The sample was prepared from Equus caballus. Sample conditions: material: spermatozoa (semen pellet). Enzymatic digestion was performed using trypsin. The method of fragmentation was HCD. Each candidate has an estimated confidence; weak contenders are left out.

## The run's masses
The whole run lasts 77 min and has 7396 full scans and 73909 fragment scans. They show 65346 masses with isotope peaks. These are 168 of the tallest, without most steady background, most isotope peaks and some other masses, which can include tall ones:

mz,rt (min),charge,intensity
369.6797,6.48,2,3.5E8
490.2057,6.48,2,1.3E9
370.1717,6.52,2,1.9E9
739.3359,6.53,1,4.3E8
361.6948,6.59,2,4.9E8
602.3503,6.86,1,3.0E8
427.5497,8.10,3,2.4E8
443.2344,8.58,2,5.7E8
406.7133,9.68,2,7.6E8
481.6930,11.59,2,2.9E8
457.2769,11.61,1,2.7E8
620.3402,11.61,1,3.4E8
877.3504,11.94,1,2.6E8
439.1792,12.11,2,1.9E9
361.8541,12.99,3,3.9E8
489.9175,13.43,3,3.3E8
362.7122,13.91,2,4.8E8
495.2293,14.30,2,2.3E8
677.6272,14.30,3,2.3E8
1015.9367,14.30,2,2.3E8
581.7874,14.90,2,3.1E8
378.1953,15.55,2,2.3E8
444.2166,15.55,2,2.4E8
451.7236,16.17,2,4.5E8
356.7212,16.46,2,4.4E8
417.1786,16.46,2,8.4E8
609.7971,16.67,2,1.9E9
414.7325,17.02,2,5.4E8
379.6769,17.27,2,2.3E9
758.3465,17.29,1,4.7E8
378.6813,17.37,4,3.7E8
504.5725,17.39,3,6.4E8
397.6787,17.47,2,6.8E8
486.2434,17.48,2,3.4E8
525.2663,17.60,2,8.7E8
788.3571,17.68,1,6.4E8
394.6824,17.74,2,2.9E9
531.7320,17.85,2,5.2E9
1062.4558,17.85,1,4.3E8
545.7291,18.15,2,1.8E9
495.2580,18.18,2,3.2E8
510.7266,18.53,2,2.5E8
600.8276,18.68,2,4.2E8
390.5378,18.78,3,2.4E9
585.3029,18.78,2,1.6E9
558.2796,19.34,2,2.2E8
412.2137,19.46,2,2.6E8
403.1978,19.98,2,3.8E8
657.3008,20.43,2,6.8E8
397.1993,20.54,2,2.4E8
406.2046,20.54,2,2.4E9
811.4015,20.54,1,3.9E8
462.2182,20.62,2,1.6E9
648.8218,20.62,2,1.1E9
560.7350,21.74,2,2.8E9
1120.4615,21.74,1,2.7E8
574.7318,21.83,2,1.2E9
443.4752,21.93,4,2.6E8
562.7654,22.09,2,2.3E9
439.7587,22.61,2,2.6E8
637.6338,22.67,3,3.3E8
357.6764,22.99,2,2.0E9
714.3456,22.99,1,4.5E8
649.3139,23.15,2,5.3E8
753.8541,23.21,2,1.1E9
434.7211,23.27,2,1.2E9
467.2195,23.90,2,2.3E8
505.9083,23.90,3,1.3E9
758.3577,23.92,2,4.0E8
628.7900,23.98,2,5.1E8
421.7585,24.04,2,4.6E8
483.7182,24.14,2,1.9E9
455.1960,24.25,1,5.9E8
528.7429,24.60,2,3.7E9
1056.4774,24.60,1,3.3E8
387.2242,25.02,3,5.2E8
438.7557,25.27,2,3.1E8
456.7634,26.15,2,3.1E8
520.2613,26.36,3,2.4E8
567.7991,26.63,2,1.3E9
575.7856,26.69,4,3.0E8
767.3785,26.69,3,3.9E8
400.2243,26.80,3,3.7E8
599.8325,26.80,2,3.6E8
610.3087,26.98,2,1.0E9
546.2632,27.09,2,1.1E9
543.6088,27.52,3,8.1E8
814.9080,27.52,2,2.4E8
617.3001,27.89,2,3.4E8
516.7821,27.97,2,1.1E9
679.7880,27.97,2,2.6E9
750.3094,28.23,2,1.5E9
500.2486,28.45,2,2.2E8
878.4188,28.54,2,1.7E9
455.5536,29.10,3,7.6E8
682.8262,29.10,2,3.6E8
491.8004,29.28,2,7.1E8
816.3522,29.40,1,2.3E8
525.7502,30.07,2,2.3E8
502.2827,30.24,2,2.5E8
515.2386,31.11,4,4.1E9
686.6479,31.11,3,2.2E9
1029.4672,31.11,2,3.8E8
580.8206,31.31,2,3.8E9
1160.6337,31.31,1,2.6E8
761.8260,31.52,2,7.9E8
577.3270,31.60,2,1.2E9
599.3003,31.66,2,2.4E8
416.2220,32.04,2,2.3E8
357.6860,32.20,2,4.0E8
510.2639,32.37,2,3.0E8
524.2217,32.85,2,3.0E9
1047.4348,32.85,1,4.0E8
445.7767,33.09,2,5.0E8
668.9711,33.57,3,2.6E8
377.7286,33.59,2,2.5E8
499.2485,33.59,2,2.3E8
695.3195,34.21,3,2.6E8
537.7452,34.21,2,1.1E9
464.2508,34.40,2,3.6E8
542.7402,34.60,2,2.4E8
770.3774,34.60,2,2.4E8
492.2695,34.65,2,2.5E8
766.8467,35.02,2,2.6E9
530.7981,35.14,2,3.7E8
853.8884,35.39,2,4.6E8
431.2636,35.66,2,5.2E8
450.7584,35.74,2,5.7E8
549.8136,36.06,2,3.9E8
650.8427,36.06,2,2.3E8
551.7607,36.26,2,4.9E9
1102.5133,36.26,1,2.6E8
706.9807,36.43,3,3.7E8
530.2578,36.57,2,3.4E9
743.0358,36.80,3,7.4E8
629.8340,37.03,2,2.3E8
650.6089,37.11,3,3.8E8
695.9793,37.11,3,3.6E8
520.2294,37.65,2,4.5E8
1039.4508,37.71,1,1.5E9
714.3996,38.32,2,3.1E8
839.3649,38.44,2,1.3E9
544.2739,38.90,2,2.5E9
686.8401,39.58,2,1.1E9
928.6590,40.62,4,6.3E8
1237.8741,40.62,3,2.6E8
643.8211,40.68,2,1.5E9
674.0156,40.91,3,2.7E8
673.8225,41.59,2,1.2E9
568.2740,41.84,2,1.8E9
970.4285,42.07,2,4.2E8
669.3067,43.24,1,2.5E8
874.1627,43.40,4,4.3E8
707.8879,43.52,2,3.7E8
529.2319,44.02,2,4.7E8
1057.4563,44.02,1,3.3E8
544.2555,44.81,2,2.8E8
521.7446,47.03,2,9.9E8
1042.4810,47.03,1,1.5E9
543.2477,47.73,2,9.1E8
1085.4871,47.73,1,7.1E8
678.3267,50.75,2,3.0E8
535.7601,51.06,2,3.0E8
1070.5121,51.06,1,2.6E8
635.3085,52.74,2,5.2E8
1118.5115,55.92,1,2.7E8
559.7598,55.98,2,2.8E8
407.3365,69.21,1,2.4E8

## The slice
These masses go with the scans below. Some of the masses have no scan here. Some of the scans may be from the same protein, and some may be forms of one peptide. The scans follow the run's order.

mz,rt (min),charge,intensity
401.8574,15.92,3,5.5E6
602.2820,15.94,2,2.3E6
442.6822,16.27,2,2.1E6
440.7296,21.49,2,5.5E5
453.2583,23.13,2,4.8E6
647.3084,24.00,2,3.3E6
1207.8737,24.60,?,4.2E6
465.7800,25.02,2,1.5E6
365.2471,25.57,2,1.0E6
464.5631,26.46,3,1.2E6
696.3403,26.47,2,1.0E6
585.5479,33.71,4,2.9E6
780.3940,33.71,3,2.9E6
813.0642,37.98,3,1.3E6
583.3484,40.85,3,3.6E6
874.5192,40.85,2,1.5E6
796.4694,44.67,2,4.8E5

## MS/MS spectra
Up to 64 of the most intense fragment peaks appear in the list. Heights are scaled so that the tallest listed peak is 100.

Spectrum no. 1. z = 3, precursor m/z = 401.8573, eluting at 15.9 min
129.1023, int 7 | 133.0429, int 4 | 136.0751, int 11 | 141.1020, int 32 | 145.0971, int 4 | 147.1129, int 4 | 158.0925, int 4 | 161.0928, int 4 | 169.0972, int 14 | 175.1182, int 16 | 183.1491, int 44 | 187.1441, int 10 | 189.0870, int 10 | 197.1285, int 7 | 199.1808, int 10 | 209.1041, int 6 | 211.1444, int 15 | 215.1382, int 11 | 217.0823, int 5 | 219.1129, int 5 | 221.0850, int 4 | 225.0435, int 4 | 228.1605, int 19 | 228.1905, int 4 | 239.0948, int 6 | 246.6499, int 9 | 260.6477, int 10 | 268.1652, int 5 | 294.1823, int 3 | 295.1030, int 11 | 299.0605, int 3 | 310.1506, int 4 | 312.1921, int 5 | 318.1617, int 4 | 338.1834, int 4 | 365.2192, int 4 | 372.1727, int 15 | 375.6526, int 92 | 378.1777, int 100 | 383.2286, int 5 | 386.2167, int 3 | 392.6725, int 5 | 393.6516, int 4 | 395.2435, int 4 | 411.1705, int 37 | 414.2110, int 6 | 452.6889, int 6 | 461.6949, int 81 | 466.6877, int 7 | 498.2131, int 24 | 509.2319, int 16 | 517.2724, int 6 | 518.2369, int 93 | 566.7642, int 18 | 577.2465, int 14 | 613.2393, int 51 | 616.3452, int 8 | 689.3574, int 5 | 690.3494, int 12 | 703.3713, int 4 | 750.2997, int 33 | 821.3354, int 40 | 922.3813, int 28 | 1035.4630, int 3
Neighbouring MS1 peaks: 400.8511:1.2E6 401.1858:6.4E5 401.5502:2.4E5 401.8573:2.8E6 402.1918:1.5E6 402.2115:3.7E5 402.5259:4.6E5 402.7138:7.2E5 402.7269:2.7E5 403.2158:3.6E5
Identified fragments: 175.1182: y1 +R | 338.1834: y2 +Y | 498.2131: y3 +C[+57.0215] | 613.2393: y4 +D | 750.2997: y5 +H | 375.6526: y5²⁺ | 821.3354: y6 +A | 411.1705: y6²⁺ | 922.3813: y7 +T | 461.6949: y7²⁺ | 1035.4630: y8 +L | 518.2369: y8²⁺ | 566.7642: y9²⁺ +P | 378.1777: y9³⁺ | 169.0972: b2 +AP | 383.2286: b4 +LT | 158.0925: y1-NH3 | 452.6889: y7-H2O²⁺ | 509.2319: y8-H2O²⁺ | 365.2192: b4-H2O | 141.1020: a2 | 183.1491: int(PL-CO) | 187.1441: int(LT-CO) | 197.1285: int(LT-H2O) | 209.1041: int(AH) | 211.1444: int(PL) | 215.1382: int(LT) | 294.1823: int(PLT-H2O) | 310.1506: int(TAH) | 312.1921: int(PLT) | 133.0429: imm. C(cam) | 136.0751: imm. Y
Proposed sequence: APLTAHDC[+57.0215]YR (0.99)
Protein: Legumain (LGMN, F6QSX9)

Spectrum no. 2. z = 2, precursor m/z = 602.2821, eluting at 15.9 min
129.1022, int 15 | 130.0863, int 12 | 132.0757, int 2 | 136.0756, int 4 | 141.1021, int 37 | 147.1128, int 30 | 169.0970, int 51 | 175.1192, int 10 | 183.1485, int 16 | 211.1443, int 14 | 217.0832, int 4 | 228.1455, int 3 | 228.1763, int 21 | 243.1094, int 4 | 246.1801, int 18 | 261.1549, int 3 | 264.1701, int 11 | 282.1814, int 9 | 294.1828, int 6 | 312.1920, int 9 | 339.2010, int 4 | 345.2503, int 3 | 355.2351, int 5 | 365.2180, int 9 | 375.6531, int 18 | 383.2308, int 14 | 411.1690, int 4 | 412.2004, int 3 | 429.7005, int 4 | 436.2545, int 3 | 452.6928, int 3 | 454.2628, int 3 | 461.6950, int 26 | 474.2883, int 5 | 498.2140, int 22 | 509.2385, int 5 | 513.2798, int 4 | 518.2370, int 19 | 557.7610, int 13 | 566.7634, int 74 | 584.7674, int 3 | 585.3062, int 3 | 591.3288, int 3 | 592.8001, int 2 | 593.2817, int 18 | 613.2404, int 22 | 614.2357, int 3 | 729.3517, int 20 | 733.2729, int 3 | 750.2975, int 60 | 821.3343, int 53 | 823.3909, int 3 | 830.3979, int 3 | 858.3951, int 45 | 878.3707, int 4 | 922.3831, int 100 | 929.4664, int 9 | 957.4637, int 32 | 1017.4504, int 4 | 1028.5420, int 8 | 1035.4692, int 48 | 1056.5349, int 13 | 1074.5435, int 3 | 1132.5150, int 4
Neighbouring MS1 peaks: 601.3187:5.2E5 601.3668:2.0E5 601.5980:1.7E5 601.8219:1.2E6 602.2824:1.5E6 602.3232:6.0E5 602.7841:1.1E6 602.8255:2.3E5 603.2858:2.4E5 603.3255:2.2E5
The same neutral mass as scan 1, in a different charge state and at about the same time. Recurring here: that scan's y5²⁺, y6, y6²⁺, y7, y7²⁺, y8, y8²⁺ and y9²⁺.
Identified fragments: 175.1192: y1 +R | 498.2140: y3 +C[+57.0215]Y | 613.2404: y4 +D | 750.2975: y5 +H | 375.6531: y5²⁺ | 821.3343: y6 +A | 411.1690: y6²⁺ | 922.3831: y7 +T | 461.6950: y7²⁺ | 1035.4692: y8 +L | 518.2370: y8²⁺ | 1132.5150: y9 +P | 566.7634: y9²⁺ | 169.0970: b2 +AP | 282.1814: b3 +L | 383.2308: b4 +T | 454.2628: b5 +A | 591.3288: b6 +H | 733.2729: y5-NH3 | 452.6928: y7-H2O²⁺ | 1017.4504: y8-H2O | 557.7610: y9-H2O²⁺ | 264.1701: b3-H2O | 365.2180: b4-H2O | 436.2545: b5-H2O | 141.1021: a2 | 355.2351: a4 | 593.2817: precursor-H2O²⁺ | 183.1485: int(PL-CO) | 211.1443: int(PL) | 294.1828: int(PLT-H2O) | 312.1920: int(PLT) | 136.0756: imm. Y
Proposed sequence: APLTAHDC[+57.0215]YR (0.99)
Protein: Legumain (LGMN, F6QSX9)

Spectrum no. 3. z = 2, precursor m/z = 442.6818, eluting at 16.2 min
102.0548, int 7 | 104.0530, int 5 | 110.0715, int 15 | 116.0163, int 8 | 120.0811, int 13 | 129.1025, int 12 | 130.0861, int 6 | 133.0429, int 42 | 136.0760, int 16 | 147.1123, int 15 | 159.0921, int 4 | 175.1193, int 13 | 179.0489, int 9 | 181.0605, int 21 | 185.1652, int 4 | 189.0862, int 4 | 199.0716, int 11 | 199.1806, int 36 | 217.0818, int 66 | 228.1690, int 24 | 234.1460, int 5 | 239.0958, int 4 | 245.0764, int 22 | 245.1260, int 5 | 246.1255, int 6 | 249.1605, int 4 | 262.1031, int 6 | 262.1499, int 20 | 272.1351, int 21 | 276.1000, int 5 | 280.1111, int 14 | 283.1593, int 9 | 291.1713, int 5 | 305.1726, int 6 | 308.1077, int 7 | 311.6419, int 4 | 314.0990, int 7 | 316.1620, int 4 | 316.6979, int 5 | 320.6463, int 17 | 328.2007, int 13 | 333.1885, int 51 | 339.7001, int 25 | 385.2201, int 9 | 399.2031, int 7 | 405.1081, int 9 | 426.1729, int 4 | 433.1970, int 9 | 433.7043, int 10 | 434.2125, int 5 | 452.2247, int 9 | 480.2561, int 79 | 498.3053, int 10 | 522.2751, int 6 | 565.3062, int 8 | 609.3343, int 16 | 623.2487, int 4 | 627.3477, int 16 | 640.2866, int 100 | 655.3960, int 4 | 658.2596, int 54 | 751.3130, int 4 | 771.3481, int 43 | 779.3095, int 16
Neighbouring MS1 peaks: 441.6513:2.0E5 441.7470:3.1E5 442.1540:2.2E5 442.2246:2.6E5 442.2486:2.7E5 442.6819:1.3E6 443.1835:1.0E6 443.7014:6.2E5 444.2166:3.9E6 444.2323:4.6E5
Identified fragments: 175.1193: y1 +R | 262.1499: y2 +S | 333.1885: y3 +A | 480.2561: y4 +F | 640.2866: y5 +C[+57.0215] | 320.6463: y5²⁺ | 245.0764: b2 +DE | 405.1081: b3 +C[+57.0215] | 245.1260: y2-NH3 | 316.1620: y3-NH3 | 311.6419: y5-H2O²⁺ | 751.3130: y6-H2O | 217.0818: a2 | 280.1111: int(C[+57.0215]F-CO) | 308.1077: int(C[+57.0215]F) | 102.0548: imm. E | 120.0811: imm. F | 133.0429: imm. C(cam)
Proposed sequence: DEC[+57.0215]FASR (0.99)
Protein: Extracellular matrix protein 1 (ECM1, F6QYS3)

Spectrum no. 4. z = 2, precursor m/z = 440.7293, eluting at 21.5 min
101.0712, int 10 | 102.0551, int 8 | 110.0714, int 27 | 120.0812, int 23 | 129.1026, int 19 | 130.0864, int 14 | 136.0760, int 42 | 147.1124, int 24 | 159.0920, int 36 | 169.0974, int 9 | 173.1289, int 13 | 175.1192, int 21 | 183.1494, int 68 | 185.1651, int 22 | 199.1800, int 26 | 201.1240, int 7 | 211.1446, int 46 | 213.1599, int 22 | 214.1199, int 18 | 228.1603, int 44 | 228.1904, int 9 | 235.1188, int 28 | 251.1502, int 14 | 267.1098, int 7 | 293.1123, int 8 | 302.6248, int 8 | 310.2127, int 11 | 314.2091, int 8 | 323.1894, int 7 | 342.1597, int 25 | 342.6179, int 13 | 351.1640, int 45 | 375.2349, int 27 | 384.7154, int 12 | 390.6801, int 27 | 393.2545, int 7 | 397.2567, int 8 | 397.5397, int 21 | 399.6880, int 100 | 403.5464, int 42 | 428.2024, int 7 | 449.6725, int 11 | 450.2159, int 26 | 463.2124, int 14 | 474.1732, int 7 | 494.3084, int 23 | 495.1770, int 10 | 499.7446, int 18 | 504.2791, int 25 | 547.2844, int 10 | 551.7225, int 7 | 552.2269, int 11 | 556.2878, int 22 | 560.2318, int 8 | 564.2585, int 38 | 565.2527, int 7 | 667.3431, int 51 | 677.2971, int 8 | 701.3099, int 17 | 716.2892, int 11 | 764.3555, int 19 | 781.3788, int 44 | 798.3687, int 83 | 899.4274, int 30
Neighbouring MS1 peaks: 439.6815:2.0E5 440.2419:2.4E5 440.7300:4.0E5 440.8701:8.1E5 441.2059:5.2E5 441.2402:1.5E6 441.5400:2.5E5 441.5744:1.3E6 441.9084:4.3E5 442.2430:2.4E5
Identified fragments: 175.1192: y1 +R | 375.2349: y3 +SL | 504.2791: y4 +E | 667.3431: y5 +Y | 781.3788: y6 +N | 214.1199: b2 +VN | 764.3555: y6-NH3 | 102.0551: imm. E | 136.0760: imm. Y
Proposed sequence: VNYESLR (0.99)
Protein: Fibrous sheath CABYR binding protein (A0A9L0TGR2)

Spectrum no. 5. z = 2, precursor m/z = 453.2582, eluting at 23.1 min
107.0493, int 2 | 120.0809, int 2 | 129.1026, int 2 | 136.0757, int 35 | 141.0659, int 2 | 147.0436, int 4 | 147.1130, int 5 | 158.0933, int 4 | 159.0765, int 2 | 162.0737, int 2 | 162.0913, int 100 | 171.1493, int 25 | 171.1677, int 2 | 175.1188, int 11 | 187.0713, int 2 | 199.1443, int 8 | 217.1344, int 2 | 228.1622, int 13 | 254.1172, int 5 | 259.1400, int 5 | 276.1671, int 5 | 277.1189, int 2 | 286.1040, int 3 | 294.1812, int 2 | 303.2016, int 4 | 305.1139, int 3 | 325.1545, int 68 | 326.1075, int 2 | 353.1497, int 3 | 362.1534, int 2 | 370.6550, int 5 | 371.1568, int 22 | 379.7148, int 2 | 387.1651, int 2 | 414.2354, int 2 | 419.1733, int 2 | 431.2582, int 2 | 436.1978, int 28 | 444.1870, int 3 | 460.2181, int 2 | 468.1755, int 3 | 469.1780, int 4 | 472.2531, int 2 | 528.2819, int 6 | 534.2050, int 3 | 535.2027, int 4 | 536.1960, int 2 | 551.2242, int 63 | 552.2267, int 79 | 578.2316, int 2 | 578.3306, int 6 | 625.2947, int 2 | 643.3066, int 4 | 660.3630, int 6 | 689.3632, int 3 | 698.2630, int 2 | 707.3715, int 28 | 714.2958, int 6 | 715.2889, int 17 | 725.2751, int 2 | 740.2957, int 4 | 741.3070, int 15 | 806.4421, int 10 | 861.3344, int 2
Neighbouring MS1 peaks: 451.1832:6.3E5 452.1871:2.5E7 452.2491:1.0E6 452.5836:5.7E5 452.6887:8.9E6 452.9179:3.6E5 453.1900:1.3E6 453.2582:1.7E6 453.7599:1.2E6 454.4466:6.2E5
Identified fragments: 147.1130: y1 +K | 303.2016: y3 +GV | 431.2582: y4 +Q | 578.3306: y5 +F | 707.3715: y6 +E | 806.4421: y7 +V | 199.1443: b2 +VV | 129.1026: y1-H2O | 414.2354: y4-NH3 | 689.3632: y6-H2O | 643.3066: b6-NH3 | 171.1493: a2 | 120.0809: imm. F
Proposed sequence: VVEFQGVK (0.90)
Protein: Legumain (LGMN, F6QSX9)

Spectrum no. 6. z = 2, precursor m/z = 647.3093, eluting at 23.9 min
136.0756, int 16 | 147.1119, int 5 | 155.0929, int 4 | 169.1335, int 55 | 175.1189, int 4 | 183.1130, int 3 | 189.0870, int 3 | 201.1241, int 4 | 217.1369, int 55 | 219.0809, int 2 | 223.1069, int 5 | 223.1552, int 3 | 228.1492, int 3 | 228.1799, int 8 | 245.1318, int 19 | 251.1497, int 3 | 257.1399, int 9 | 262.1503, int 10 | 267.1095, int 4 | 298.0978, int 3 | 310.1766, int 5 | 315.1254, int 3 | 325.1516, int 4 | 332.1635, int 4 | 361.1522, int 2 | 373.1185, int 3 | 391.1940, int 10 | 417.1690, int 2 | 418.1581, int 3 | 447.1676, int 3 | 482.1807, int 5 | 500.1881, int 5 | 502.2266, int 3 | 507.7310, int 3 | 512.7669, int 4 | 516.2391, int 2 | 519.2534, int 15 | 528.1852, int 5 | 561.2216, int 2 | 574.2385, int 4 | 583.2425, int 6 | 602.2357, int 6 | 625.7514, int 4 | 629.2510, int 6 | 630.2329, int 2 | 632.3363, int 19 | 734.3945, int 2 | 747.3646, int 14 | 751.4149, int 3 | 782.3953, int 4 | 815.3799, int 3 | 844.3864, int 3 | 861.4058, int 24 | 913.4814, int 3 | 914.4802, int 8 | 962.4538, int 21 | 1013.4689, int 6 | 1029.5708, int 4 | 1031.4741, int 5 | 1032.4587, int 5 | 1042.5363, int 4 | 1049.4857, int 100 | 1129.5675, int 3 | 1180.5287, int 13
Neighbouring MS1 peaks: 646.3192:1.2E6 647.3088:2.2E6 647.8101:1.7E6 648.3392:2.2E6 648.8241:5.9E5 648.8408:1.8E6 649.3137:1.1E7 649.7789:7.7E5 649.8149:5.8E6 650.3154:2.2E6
Identified fragments: 175.1189: y1 +R | 262.1503: y2 +S | 391.1940: y3 +E | 519.2534: y4 +Q | 632.3363: y5 +L | 747.3646: y6 +D | 861.4058: y7 +N | 962.4538: y8 +T | 1049.4857: y9 +S | 1180.5287: y10 +M | 245.1318: b2 +LM | 332.1635: b3 +S | 1032.4587: b9 | 502.2266: y4-NH3 | 844.3864: y7-NH3 | 1031.4741: y9-H2O | 516.2391: y9-H2O²⁺ | 217.1369: a2 | 189.0870: int(ST) | 219.0809: int(MS) | 418.1581: int(STND)
Proposed sequence: LMSTNDLQESR (0.99)
Protein: Legumain (LGMN, F6QSX9)

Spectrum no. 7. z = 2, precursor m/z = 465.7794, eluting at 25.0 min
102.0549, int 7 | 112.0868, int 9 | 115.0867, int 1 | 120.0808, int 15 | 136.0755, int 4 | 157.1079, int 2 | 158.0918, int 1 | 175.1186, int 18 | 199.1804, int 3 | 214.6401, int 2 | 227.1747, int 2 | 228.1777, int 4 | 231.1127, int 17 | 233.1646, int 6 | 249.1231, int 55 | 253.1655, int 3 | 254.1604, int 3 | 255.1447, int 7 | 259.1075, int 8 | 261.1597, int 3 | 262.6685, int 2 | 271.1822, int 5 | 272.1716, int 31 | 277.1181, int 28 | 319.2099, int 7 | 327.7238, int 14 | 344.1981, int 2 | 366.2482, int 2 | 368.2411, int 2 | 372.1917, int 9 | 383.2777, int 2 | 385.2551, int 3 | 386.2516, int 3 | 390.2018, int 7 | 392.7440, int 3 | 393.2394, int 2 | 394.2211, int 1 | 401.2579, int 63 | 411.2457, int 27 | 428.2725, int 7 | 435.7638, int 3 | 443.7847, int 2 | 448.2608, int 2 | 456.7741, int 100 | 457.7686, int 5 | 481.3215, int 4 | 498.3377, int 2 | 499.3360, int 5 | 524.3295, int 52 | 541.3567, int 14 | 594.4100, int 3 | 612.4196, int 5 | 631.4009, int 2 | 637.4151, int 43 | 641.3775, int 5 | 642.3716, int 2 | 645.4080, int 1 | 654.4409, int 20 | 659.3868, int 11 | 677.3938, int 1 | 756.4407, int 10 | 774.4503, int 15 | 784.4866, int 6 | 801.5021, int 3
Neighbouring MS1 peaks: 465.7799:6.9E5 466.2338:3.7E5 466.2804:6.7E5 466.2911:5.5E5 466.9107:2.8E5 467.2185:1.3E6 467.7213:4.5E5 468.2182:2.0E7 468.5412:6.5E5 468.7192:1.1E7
Identified fragments: 175.1186: y1 +R | 272.1716: y2 +P | 385.2551: y3 +L | 498.3377: y4 +L | 645.4080: y5 +F | 801.5021: y6 +R | 401.2579: y6²⁺ | 659.3868: b5 | 756.4407: b6 +P | 157.1079: y1-H2O | 158.0918: y1-NH3 | 254.1604: y2-H2O | 255.1447: y2-NH3 | 784.4866: y6-NH3 | 392.7440: y6-NH3²⁺ | 641.3775: b5-H2O | 102.0549: a1 | 456.7741: precursor-H2O²⁺ | 199.1804: int(LL-CO) | 227.1747: int(LL) | 233.1646: int(FL-CO) | 261.1597: int(FL) | 112.0868: imm. R-NH3 | 120.0808: imm. F
Proposed sequence: ERFLLPR (0.99)
Protein: Pleckstrin homology domain-containing family F member 1 (PLEKHF1, A0A3Q2LSN2)

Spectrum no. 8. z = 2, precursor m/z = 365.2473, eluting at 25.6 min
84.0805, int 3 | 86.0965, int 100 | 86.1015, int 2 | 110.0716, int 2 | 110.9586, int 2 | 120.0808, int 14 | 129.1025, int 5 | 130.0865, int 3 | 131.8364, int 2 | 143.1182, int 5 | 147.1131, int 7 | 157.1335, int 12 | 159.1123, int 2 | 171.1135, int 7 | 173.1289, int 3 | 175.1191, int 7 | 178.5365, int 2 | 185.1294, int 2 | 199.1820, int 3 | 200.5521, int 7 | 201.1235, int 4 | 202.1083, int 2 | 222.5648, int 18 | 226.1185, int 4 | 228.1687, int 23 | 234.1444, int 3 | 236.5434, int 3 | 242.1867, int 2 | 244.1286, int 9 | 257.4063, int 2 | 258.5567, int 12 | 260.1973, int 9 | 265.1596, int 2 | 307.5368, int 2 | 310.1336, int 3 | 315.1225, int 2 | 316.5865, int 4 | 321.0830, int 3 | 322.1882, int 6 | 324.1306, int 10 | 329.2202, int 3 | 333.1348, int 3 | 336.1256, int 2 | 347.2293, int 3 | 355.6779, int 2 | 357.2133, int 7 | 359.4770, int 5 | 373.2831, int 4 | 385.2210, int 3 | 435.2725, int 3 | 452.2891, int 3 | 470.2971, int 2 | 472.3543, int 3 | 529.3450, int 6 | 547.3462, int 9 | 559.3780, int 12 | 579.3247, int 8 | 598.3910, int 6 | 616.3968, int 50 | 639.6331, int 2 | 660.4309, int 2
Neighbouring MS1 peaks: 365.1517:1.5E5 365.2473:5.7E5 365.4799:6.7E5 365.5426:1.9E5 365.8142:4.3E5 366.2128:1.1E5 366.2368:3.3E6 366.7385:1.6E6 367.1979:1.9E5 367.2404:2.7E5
Identified fragments: 147.1131: y1 +K | 260.1973: y2 +L | 373.2831: y3 +L | 472.3543: y4 +V | 559.3780: y5 +S | 616.3968: y6 +G | 171.1135: b2 +LG | 357.2133: b4 +SV | 470.2971: b5 +L | 129.1025: y1-H2O | 130.0865: y1-NH3 | 242.1867: y2-H2O | 228.1687: y4-NH3²⁺ | 598.3910: y6-H2O | 452.2891: b5-H2O | 143.1182: a2 | 329.2202: a4 | 226.1185: int(GSV-H2O) | 244.1286: int(GSV) | 84.0805: imm. K-NH3 | 86.0965: imm. L/I
Proposed sequence: LGSVLLK (0.99)
Protein: Fibrous sheath CABYR binding protein (A0A9L0TGR2)

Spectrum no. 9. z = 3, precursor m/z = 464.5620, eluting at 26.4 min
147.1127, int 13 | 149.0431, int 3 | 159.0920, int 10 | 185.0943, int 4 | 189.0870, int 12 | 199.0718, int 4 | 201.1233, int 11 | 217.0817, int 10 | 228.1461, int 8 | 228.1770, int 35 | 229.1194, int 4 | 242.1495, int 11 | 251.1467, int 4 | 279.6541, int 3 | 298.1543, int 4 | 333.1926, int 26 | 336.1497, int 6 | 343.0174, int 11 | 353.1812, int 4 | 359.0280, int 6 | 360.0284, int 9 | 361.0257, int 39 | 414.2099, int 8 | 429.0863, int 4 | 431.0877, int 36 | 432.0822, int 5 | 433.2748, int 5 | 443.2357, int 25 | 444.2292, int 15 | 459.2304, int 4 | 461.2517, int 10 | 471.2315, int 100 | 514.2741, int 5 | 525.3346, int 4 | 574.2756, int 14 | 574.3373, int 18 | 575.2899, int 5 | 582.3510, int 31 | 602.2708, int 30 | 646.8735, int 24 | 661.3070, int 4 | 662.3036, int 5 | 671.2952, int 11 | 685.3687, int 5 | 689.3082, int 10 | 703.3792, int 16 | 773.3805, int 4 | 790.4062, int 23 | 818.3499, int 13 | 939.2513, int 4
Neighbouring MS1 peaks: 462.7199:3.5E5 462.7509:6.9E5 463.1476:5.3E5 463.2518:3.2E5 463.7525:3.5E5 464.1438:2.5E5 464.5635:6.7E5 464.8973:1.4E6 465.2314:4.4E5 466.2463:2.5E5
Identified fragments: 147.1127: y1 +K | 333.1926: y2 +W | 461.2517: y3 +Q | 574.3373: y4 +L | 703.3792: y5 +E | 790.4062: y6 +S | 414.2099: b4 | 471.2315: b5 +G | 602.2708: b6 +M | 689.3082: b7 +S | 818.3499: b8 +E | 444.2292: y3-NH3 | 685.3687: y5-H2O | 773.3805: y6-NH3 | 671.2952: b7-H2O | 336.1497: b7-H2O²⁺ | 443.2357: a5 | 574.2756: a6 | 661.3070: a7 | 189.0870: int(SE-CO) | 199.0718: int(SE-H2O) | 217.0817: int(SE) | 242.1495: int(LQ) | 159.0920: imm. W
Proposed sequence: REAGGMSELQWK (0.99)
Protein: Matrix metallopeptidase 7 (MMP7, A0A9L0T9Q1)

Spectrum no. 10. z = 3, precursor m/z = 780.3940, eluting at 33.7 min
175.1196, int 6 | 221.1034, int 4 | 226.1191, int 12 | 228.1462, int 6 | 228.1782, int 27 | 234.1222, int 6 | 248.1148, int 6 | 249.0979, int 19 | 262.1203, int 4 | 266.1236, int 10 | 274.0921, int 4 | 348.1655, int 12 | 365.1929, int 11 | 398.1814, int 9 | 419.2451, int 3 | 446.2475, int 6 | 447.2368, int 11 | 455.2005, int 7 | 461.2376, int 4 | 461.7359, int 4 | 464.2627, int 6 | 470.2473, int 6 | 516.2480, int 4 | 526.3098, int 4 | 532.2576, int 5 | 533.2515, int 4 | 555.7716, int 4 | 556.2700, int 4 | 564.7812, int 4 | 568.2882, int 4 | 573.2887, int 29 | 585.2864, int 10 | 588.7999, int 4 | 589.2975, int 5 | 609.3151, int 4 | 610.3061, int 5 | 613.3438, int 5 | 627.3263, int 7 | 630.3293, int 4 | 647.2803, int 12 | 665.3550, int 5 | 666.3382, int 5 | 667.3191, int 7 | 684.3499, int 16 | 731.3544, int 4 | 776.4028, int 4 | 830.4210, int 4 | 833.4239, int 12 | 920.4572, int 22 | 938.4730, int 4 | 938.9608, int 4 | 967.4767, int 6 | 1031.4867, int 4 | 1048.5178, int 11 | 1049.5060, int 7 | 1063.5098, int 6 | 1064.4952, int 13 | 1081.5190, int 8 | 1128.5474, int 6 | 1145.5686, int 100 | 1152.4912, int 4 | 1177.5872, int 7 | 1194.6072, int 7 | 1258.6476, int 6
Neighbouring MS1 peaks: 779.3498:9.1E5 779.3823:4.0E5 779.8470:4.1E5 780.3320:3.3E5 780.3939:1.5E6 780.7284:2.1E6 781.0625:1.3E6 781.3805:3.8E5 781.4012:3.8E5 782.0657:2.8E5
Identified fragments: 175.1196: y1 +R | 526.3098: y4 +HLT | 613.3438: y5 +S | 776.4028: y6 +Y | 833.4239: y7 +G | 920.4572: y8 +S | 1048.5178: y9 +Q | 1145.5686: y10 +P | 573.2887: y10²⁺ | 1258.6476: y11 +L | 938.4730: y16²⁺ | 266.1236: b2 +QH | 365.1929: b3 +V | 464.2627: b4 +V | 627.3263: b5 +Y | 684.3499: b6 +G | 967.4767: b8 +PW | 1081.5190: b9 +N | 1194.6072: b10 +L | 1031.4867: y9-NH3 | 516.2480: y9-NH3²⁺ | 1128.5474: y10-NH3 | 564.7812: y10-NH3²⁺ | 248.1148: b2-H2O | 249.0979: b2-NH3 | 348.1655: b3-NH3 | 446.2475: b4-H2O | 447.2368: b4-NH3 | 609.3151: b5-H2O | 610.3061: b5-NH3 | 666.3382: b6-H2O | 667.3191: b6-NH3 | 1063.5098: b9-H2O | 1064.4952: b9-NH3 | 532.2576: b9-H2O²⁺ | 1177.5872: b10-NH3 | 588.7999: b10-H2O²⁺ | 589.2975: b10-NH3²⁺ | 226.1191: int(PQ) | 398.1814: int(PWN) | 455.2005: int(GPWN)
Proposed sequence: QHVVYGPWNLPQSGYSHLTR (0.99)
Protein: Extracellular matrix protein 1 (ECM1, F6QYS3)

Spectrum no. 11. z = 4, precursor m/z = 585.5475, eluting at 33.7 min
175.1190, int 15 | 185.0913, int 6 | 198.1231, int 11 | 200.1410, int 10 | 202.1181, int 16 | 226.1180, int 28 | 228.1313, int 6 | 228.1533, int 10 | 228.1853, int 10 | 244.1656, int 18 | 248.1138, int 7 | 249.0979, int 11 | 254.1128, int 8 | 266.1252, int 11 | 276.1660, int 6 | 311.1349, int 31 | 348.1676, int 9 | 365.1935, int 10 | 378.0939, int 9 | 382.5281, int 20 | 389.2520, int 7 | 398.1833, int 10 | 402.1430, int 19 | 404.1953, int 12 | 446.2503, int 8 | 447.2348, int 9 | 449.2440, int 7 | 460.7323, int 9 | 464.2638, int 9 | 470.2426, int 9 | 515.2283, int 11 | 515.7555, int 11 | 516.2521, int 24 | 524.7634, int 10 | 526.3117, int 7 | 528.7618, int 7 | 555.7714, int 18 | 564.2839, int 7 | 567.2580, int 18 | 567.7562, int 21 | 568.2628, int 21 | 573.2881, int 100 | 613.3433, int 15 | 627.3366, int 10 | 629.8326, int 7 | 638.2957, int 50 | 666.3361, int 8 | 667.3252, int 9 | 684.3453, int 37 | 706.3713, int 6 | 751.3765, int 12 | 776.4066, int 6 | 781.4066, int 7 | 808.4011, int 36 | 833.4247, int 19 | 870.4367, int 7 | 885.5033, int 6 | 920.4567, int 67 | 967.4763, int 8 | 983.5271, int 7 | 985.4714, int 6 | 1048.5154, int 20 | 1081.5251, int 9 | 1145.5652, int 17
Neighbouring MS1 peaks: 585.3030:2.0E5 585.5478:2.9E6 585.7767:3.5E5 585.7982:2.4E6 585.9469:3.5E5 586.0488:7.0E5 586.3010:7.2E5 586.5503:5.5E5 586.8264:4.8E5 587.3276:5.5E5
Same neutral mass as scan 10, in a different charge state and at about the same time. Recurring here: that scan's y4, y5, y6, y7, y8, y9, y10 and y10²⁺.
Identified fragments: 175.1190: y1 +R | 276.1660: y2 +T | 389.2520: y3 +L | 526.3117: y4 +H | 613.3433: y5 +S | 776.4066: y6 +Y | 833.4247: y7 +G | 920.4567: y8 +S | 460.7323: y8²⁺ | 1048.5154: y9 +Q | 524.7634: y9²⁺ | 1145.5652: y10 +P | 573.2881: y10²⁺ | 382.5281: y10³⁺ | 629.8326: y11²⁺ +L | 266.1252: b2 +QH | 365.1935: b3 +V | 464.2638: b4 +V | 684.3453: b6 +YG | 781.4066: b7 +P | 967.4763: b8 +W | 1081.5251: b9 +N | 515.7555: y9-H2O²⁺ | 516.2521: y9-NH3²⁺ | 564.2839: y10-H2O²⁺ | 248.1138: b2-H2O | 249.0979: b2-NH3 | 348.1676: b3-NH3 | 446.2503: b4-H2O | 447.2348: b4-NH3 | 666.3361: b6-H2O | 667.3252: b6-NH3 | 198.1231: int(PQ-CO) | 226.1180: int(PQ) | 398.1833: int(PWN)
Proposed sequence: QHVVYGPWNLPQSGYSHLTR (0.99)
Protein: Extracellular matrix protein 1 (ECM1, F6QYS3)

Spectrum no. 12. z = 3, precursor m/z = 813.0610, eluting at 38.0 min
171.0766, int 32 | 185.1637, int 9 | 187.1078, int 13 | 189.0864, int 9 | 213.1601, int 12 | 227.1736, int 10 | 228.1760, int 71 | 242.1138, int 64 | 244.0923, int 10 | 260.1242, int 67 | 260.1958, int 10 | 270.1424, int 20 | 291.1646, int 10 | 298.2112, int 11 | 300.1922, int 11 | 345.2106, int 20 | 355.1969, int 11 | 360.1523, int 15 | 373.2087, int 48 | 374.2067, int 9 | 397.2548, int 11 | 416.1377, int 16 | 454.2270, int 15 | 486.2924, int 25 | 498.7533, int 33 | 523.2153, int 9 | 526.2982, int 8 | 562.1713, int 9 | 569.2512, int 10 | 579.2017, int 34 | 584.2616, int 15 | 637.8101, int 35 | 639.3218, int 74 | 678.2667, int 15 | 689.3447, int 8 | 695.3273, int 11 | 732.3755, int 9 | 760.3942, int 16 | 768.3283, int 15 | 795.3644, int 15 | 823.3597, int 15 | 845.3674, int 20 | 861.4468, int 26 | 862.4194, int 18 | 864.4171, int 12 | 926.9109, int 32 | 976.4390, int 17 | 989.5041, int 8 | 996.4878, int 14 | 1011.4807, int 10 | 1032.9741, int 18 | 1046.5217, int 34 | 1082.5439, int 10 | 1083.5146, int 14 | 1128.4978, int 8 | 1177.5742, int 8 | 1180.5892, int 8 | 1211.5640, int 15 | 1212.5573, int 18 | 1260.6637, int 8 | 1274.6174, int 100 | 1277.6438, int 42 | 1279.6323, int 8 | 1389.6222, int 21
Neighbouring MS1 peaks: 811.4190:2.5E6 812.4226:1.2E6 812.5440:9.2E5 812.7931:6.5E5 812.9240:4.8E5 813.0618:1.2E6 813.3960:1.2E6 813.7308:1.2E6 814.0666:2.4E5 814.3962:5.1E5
Identified fragments: 260.1958: y2 +LK | 397.2548: y3 +H | 526.2982: y4 +E | 760.3942: y6 +SF | 861.4468: y7 +T | 989.5041: y8 +Q | 1046.5217: y9 +G | 1177.5742: y10 +M | 1274.6174: y11 +P | 637.8101: y11²⁺ | 1389.6222: y12 +D | 695.3273: y12²⁺ | 845.3674: y15²⁺ +GDQ | 926.9109: y16²⁺ +Y | 976.4390: y17²⁺ +V | 1032.9741: y18²⁺ +I | 189.0864: b2 +TS | 260.1242: b3 +A | 373.2087: b4 +L | 486.2924: b5 +I | 171.0766: b2-H2O | 242.1138: b3-H2O | 355.1969: b4-H2O | 345.2106: a4 | 185.1637: int(IV-CO) | 213.1601: int(IV) | 227.1736: int(LI) | 244.0923: int(DQ) | 298.2112: int(ALI) | 416.1377: int(GDQD)
Proposed sequence: TSALIVYGDQDPMGQTSFEHLK (0.99)
Protein: Putative protein-lysine deacylase ABHD14B (ABHD14B, F7BK45)

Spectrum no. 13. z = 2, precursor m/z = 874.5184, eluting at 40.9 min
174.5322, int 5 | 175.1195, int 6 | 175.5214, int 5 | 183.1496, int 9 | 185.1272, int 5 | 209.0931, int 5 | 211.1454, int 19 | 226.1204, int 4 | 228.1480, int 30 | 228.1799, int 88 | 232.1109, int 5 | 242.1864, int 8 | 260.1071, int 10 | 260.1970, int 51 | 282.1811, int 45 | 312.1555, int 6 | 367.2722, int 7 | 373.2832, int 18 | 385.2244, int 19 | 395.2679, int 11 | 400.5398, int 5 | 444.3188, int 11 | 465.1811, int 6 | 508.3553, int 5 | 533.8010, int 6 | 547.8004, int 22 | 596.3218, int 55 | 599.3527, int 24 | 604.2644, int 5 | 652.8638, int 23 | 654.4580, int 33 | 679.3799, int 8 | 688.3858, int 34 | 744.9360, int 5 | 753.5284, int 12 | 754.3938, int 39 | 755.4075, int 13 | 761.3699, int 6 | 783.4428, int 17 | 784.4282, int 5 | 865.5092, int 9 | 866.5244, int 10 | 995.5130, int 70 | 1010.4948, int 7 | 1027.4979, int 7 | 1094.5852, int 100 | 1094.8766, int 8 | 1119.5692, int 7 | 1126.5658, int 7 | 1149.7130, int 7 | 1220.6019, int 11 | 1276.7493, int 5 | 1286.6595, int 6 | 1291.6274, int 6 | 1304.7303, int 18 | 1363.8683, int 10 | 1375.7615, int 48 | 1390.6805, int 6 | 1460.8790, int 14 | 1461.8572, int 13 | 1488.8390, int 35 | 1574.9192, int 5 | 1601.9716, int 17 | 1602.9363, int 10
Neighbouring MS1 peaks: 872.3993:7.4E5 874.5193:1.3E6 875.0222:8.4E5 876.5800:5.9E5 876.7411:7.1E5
Identified fragments: 260.1970: y2 +LK | 373.2832: y3 +I | 444.3188: y4 +A | 654.4580: y6 +PL | 753.5284: y7 +V | 385.2244: b3 +RLD | 599.3527: b5 +LT | 783.4428: b7 +PS | 995.5130: b9 +PD | 1094.5852: b10 +V | 547.8004: b10²⁺ | 596.3218: b11²⁺ +P | 1304.7303: b12 +L | 652.8638: b12²⁺ | 1375.7615: b13 +A | 688.3858: b13²⁺ | 1488.8390: b14 +I | 744.9360: b14²⁺ | 242.1864: y2-H2O | 1574.9192: y15-NH3 | 679.3799: b6-NH3 | 865.5092: precursor-H2O²⁺ | 183.1496: int(PL-CO) | 185.1272: int(LA) | 211.1454: int(PL) | 282.1811: int(PLA) | 312.1555: int(PDV) | 395.2679: int(PLAI)
Proposed sequence: RLDLTPSPDVPLAILK (0.99)
Protein: Legumain (LGMN, F6QSX9)

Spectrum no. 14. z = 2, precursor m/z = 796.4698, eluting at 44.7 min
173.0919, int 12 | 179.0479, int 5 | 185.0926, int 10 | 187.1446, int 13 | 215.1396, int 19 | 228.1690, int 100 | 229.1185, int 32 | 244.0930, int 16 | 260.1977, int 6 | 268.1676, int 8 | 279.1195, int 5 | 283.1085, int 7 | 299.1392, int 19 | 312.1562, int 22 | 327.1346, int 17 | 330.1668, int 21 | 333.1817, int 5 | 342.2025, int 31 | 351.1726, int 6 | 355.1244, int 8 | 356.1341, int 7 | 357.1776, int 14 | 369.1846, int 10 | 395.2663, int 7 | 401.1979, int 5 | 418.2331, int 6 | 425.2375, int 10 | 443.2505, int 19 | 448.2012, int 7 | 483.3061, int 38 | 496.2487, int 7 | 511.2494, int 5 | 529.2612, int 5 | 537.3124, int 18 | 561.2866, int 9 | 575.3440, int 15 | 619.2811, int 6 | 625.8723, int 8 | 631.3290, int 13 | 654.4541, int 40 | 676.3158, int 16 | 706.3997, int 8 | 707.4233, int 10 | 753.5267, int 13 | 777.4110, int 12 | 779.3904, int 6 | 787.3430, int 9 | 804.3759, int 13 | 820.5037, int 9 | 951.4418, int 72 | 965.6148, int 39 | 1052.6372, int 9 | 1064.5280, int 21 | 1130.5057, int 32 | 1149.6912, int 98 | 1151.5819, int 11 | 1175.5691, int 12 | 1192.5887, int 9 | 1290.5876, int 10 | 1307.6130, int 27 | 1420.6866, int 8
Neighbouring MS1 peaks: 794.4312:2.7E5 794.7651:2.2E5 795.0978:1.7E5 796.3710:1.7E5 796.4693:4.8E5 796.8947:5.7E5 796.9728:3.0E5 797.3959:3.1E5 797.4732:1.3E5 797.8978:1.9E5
Relative to scan 13, the neutral mass is about 156.10 Da lighter. Recurring here: that scan's y2, y6 and y7. Shifted by that mass: that scan's b5 to 443.2505 (b4 here).
Identified fragments: 260.1977: y2 +LK | 654.4541: y6 | 753.5267: y7 +V | 483.3061: y9²⁺ +PD | 1052.6372: y10 +S | 1149.6912: y11 +P | 575.3440: y11²⁺ | 625.8723: y12²⁺ +T | 229.1185: b2 +LD | 342.2025: b3 +L | 443.2505: b4 +T | 425.2375: b4-H2O | 312.1562: int(PDV) | 330.1668: int(DLT) | 395.2663: int(PLAI)
Proposed sequence: LDLTPSPDVPLAILK (0.99)
Protein: Legumain (LGMN, F6QSX9)
Further peaks fit a co-eluting peptide: ATIDQIFQDLDADK/2 at m/z 796.89, with 173.0919: b2 | 448.2012: y4 | 529.2612: b5 | 561.2866: y5 | 676.3158: y6 | 804.3759: y7 | 951.4418: y8 | 1064.5280: y9 | 1192.5887: y10 | 1307.6130: y11

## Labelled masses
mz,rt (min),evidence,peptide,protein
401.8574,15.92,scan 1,APLTAHDC[+57.0215]YR,LGMN
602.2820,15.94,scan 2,APLTAHDC[+57.0215]YR,LGMN
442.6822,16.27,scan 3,DEC[+57.0215]FASR,ECM1
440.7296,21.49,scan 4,VNYESLR,Fibrous sheath CABYR binding protein (A0A9L0TGR2)
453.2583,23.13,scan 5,VVEFQGVK,LGMN
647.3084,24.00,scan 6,LMSTNDLQESR,LGMN
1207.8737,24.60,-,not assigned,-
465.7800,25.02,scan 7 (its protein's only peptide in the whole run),ERFLLPR,PLEKHF1 (rests on one peptide)
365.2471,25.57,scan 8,LGSVLLK,Fibrous sheath CABYR binding protein (A0A9L0TGR2)
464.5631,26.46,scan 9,REAGGMSELQWK,MMP7
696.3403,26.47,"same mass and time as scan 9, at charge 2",REAGGMSELQWK,MMP7
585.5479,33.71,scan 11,QHVVYGPWNLPQSGYSHLTR,ECM1
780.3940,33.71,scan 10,QHVVYGPWNLPQSGYSHLTR,ECM1
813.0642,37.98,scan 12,TSALIVYGDQDPMGQTSFEHLK,ABHD14B
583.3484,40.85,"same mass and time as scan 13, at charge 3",RLDLTPSPDVPLAILK,LGMN
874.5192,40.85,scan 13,RLDLTPSPDVPLAILK,LGMN
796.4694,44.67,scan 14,LDLTPSPDVPLAILK,LGMN

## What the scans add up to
- Scans 1, 2, 5, 6, 13 and 14: 5 peptides of Legumain (LGMN, F6QSX9). These scans cover residues 291-298, 312-327, 330-340 and 382-391 of its 444 residues.
- Scans 3, 10 and 11: 2 peptides of Extracellular matrix protein 1 (ECM1, F6QYS3). These scans cover residues 208-227 and 415-421 of its 562 residues.
- Scans 4 and 8: 2 peptides of Fibrous sheath CABYR binding protein (A0A9L0TGR2). These scans cover residues 66-72 and 689-695 of its 735 residues.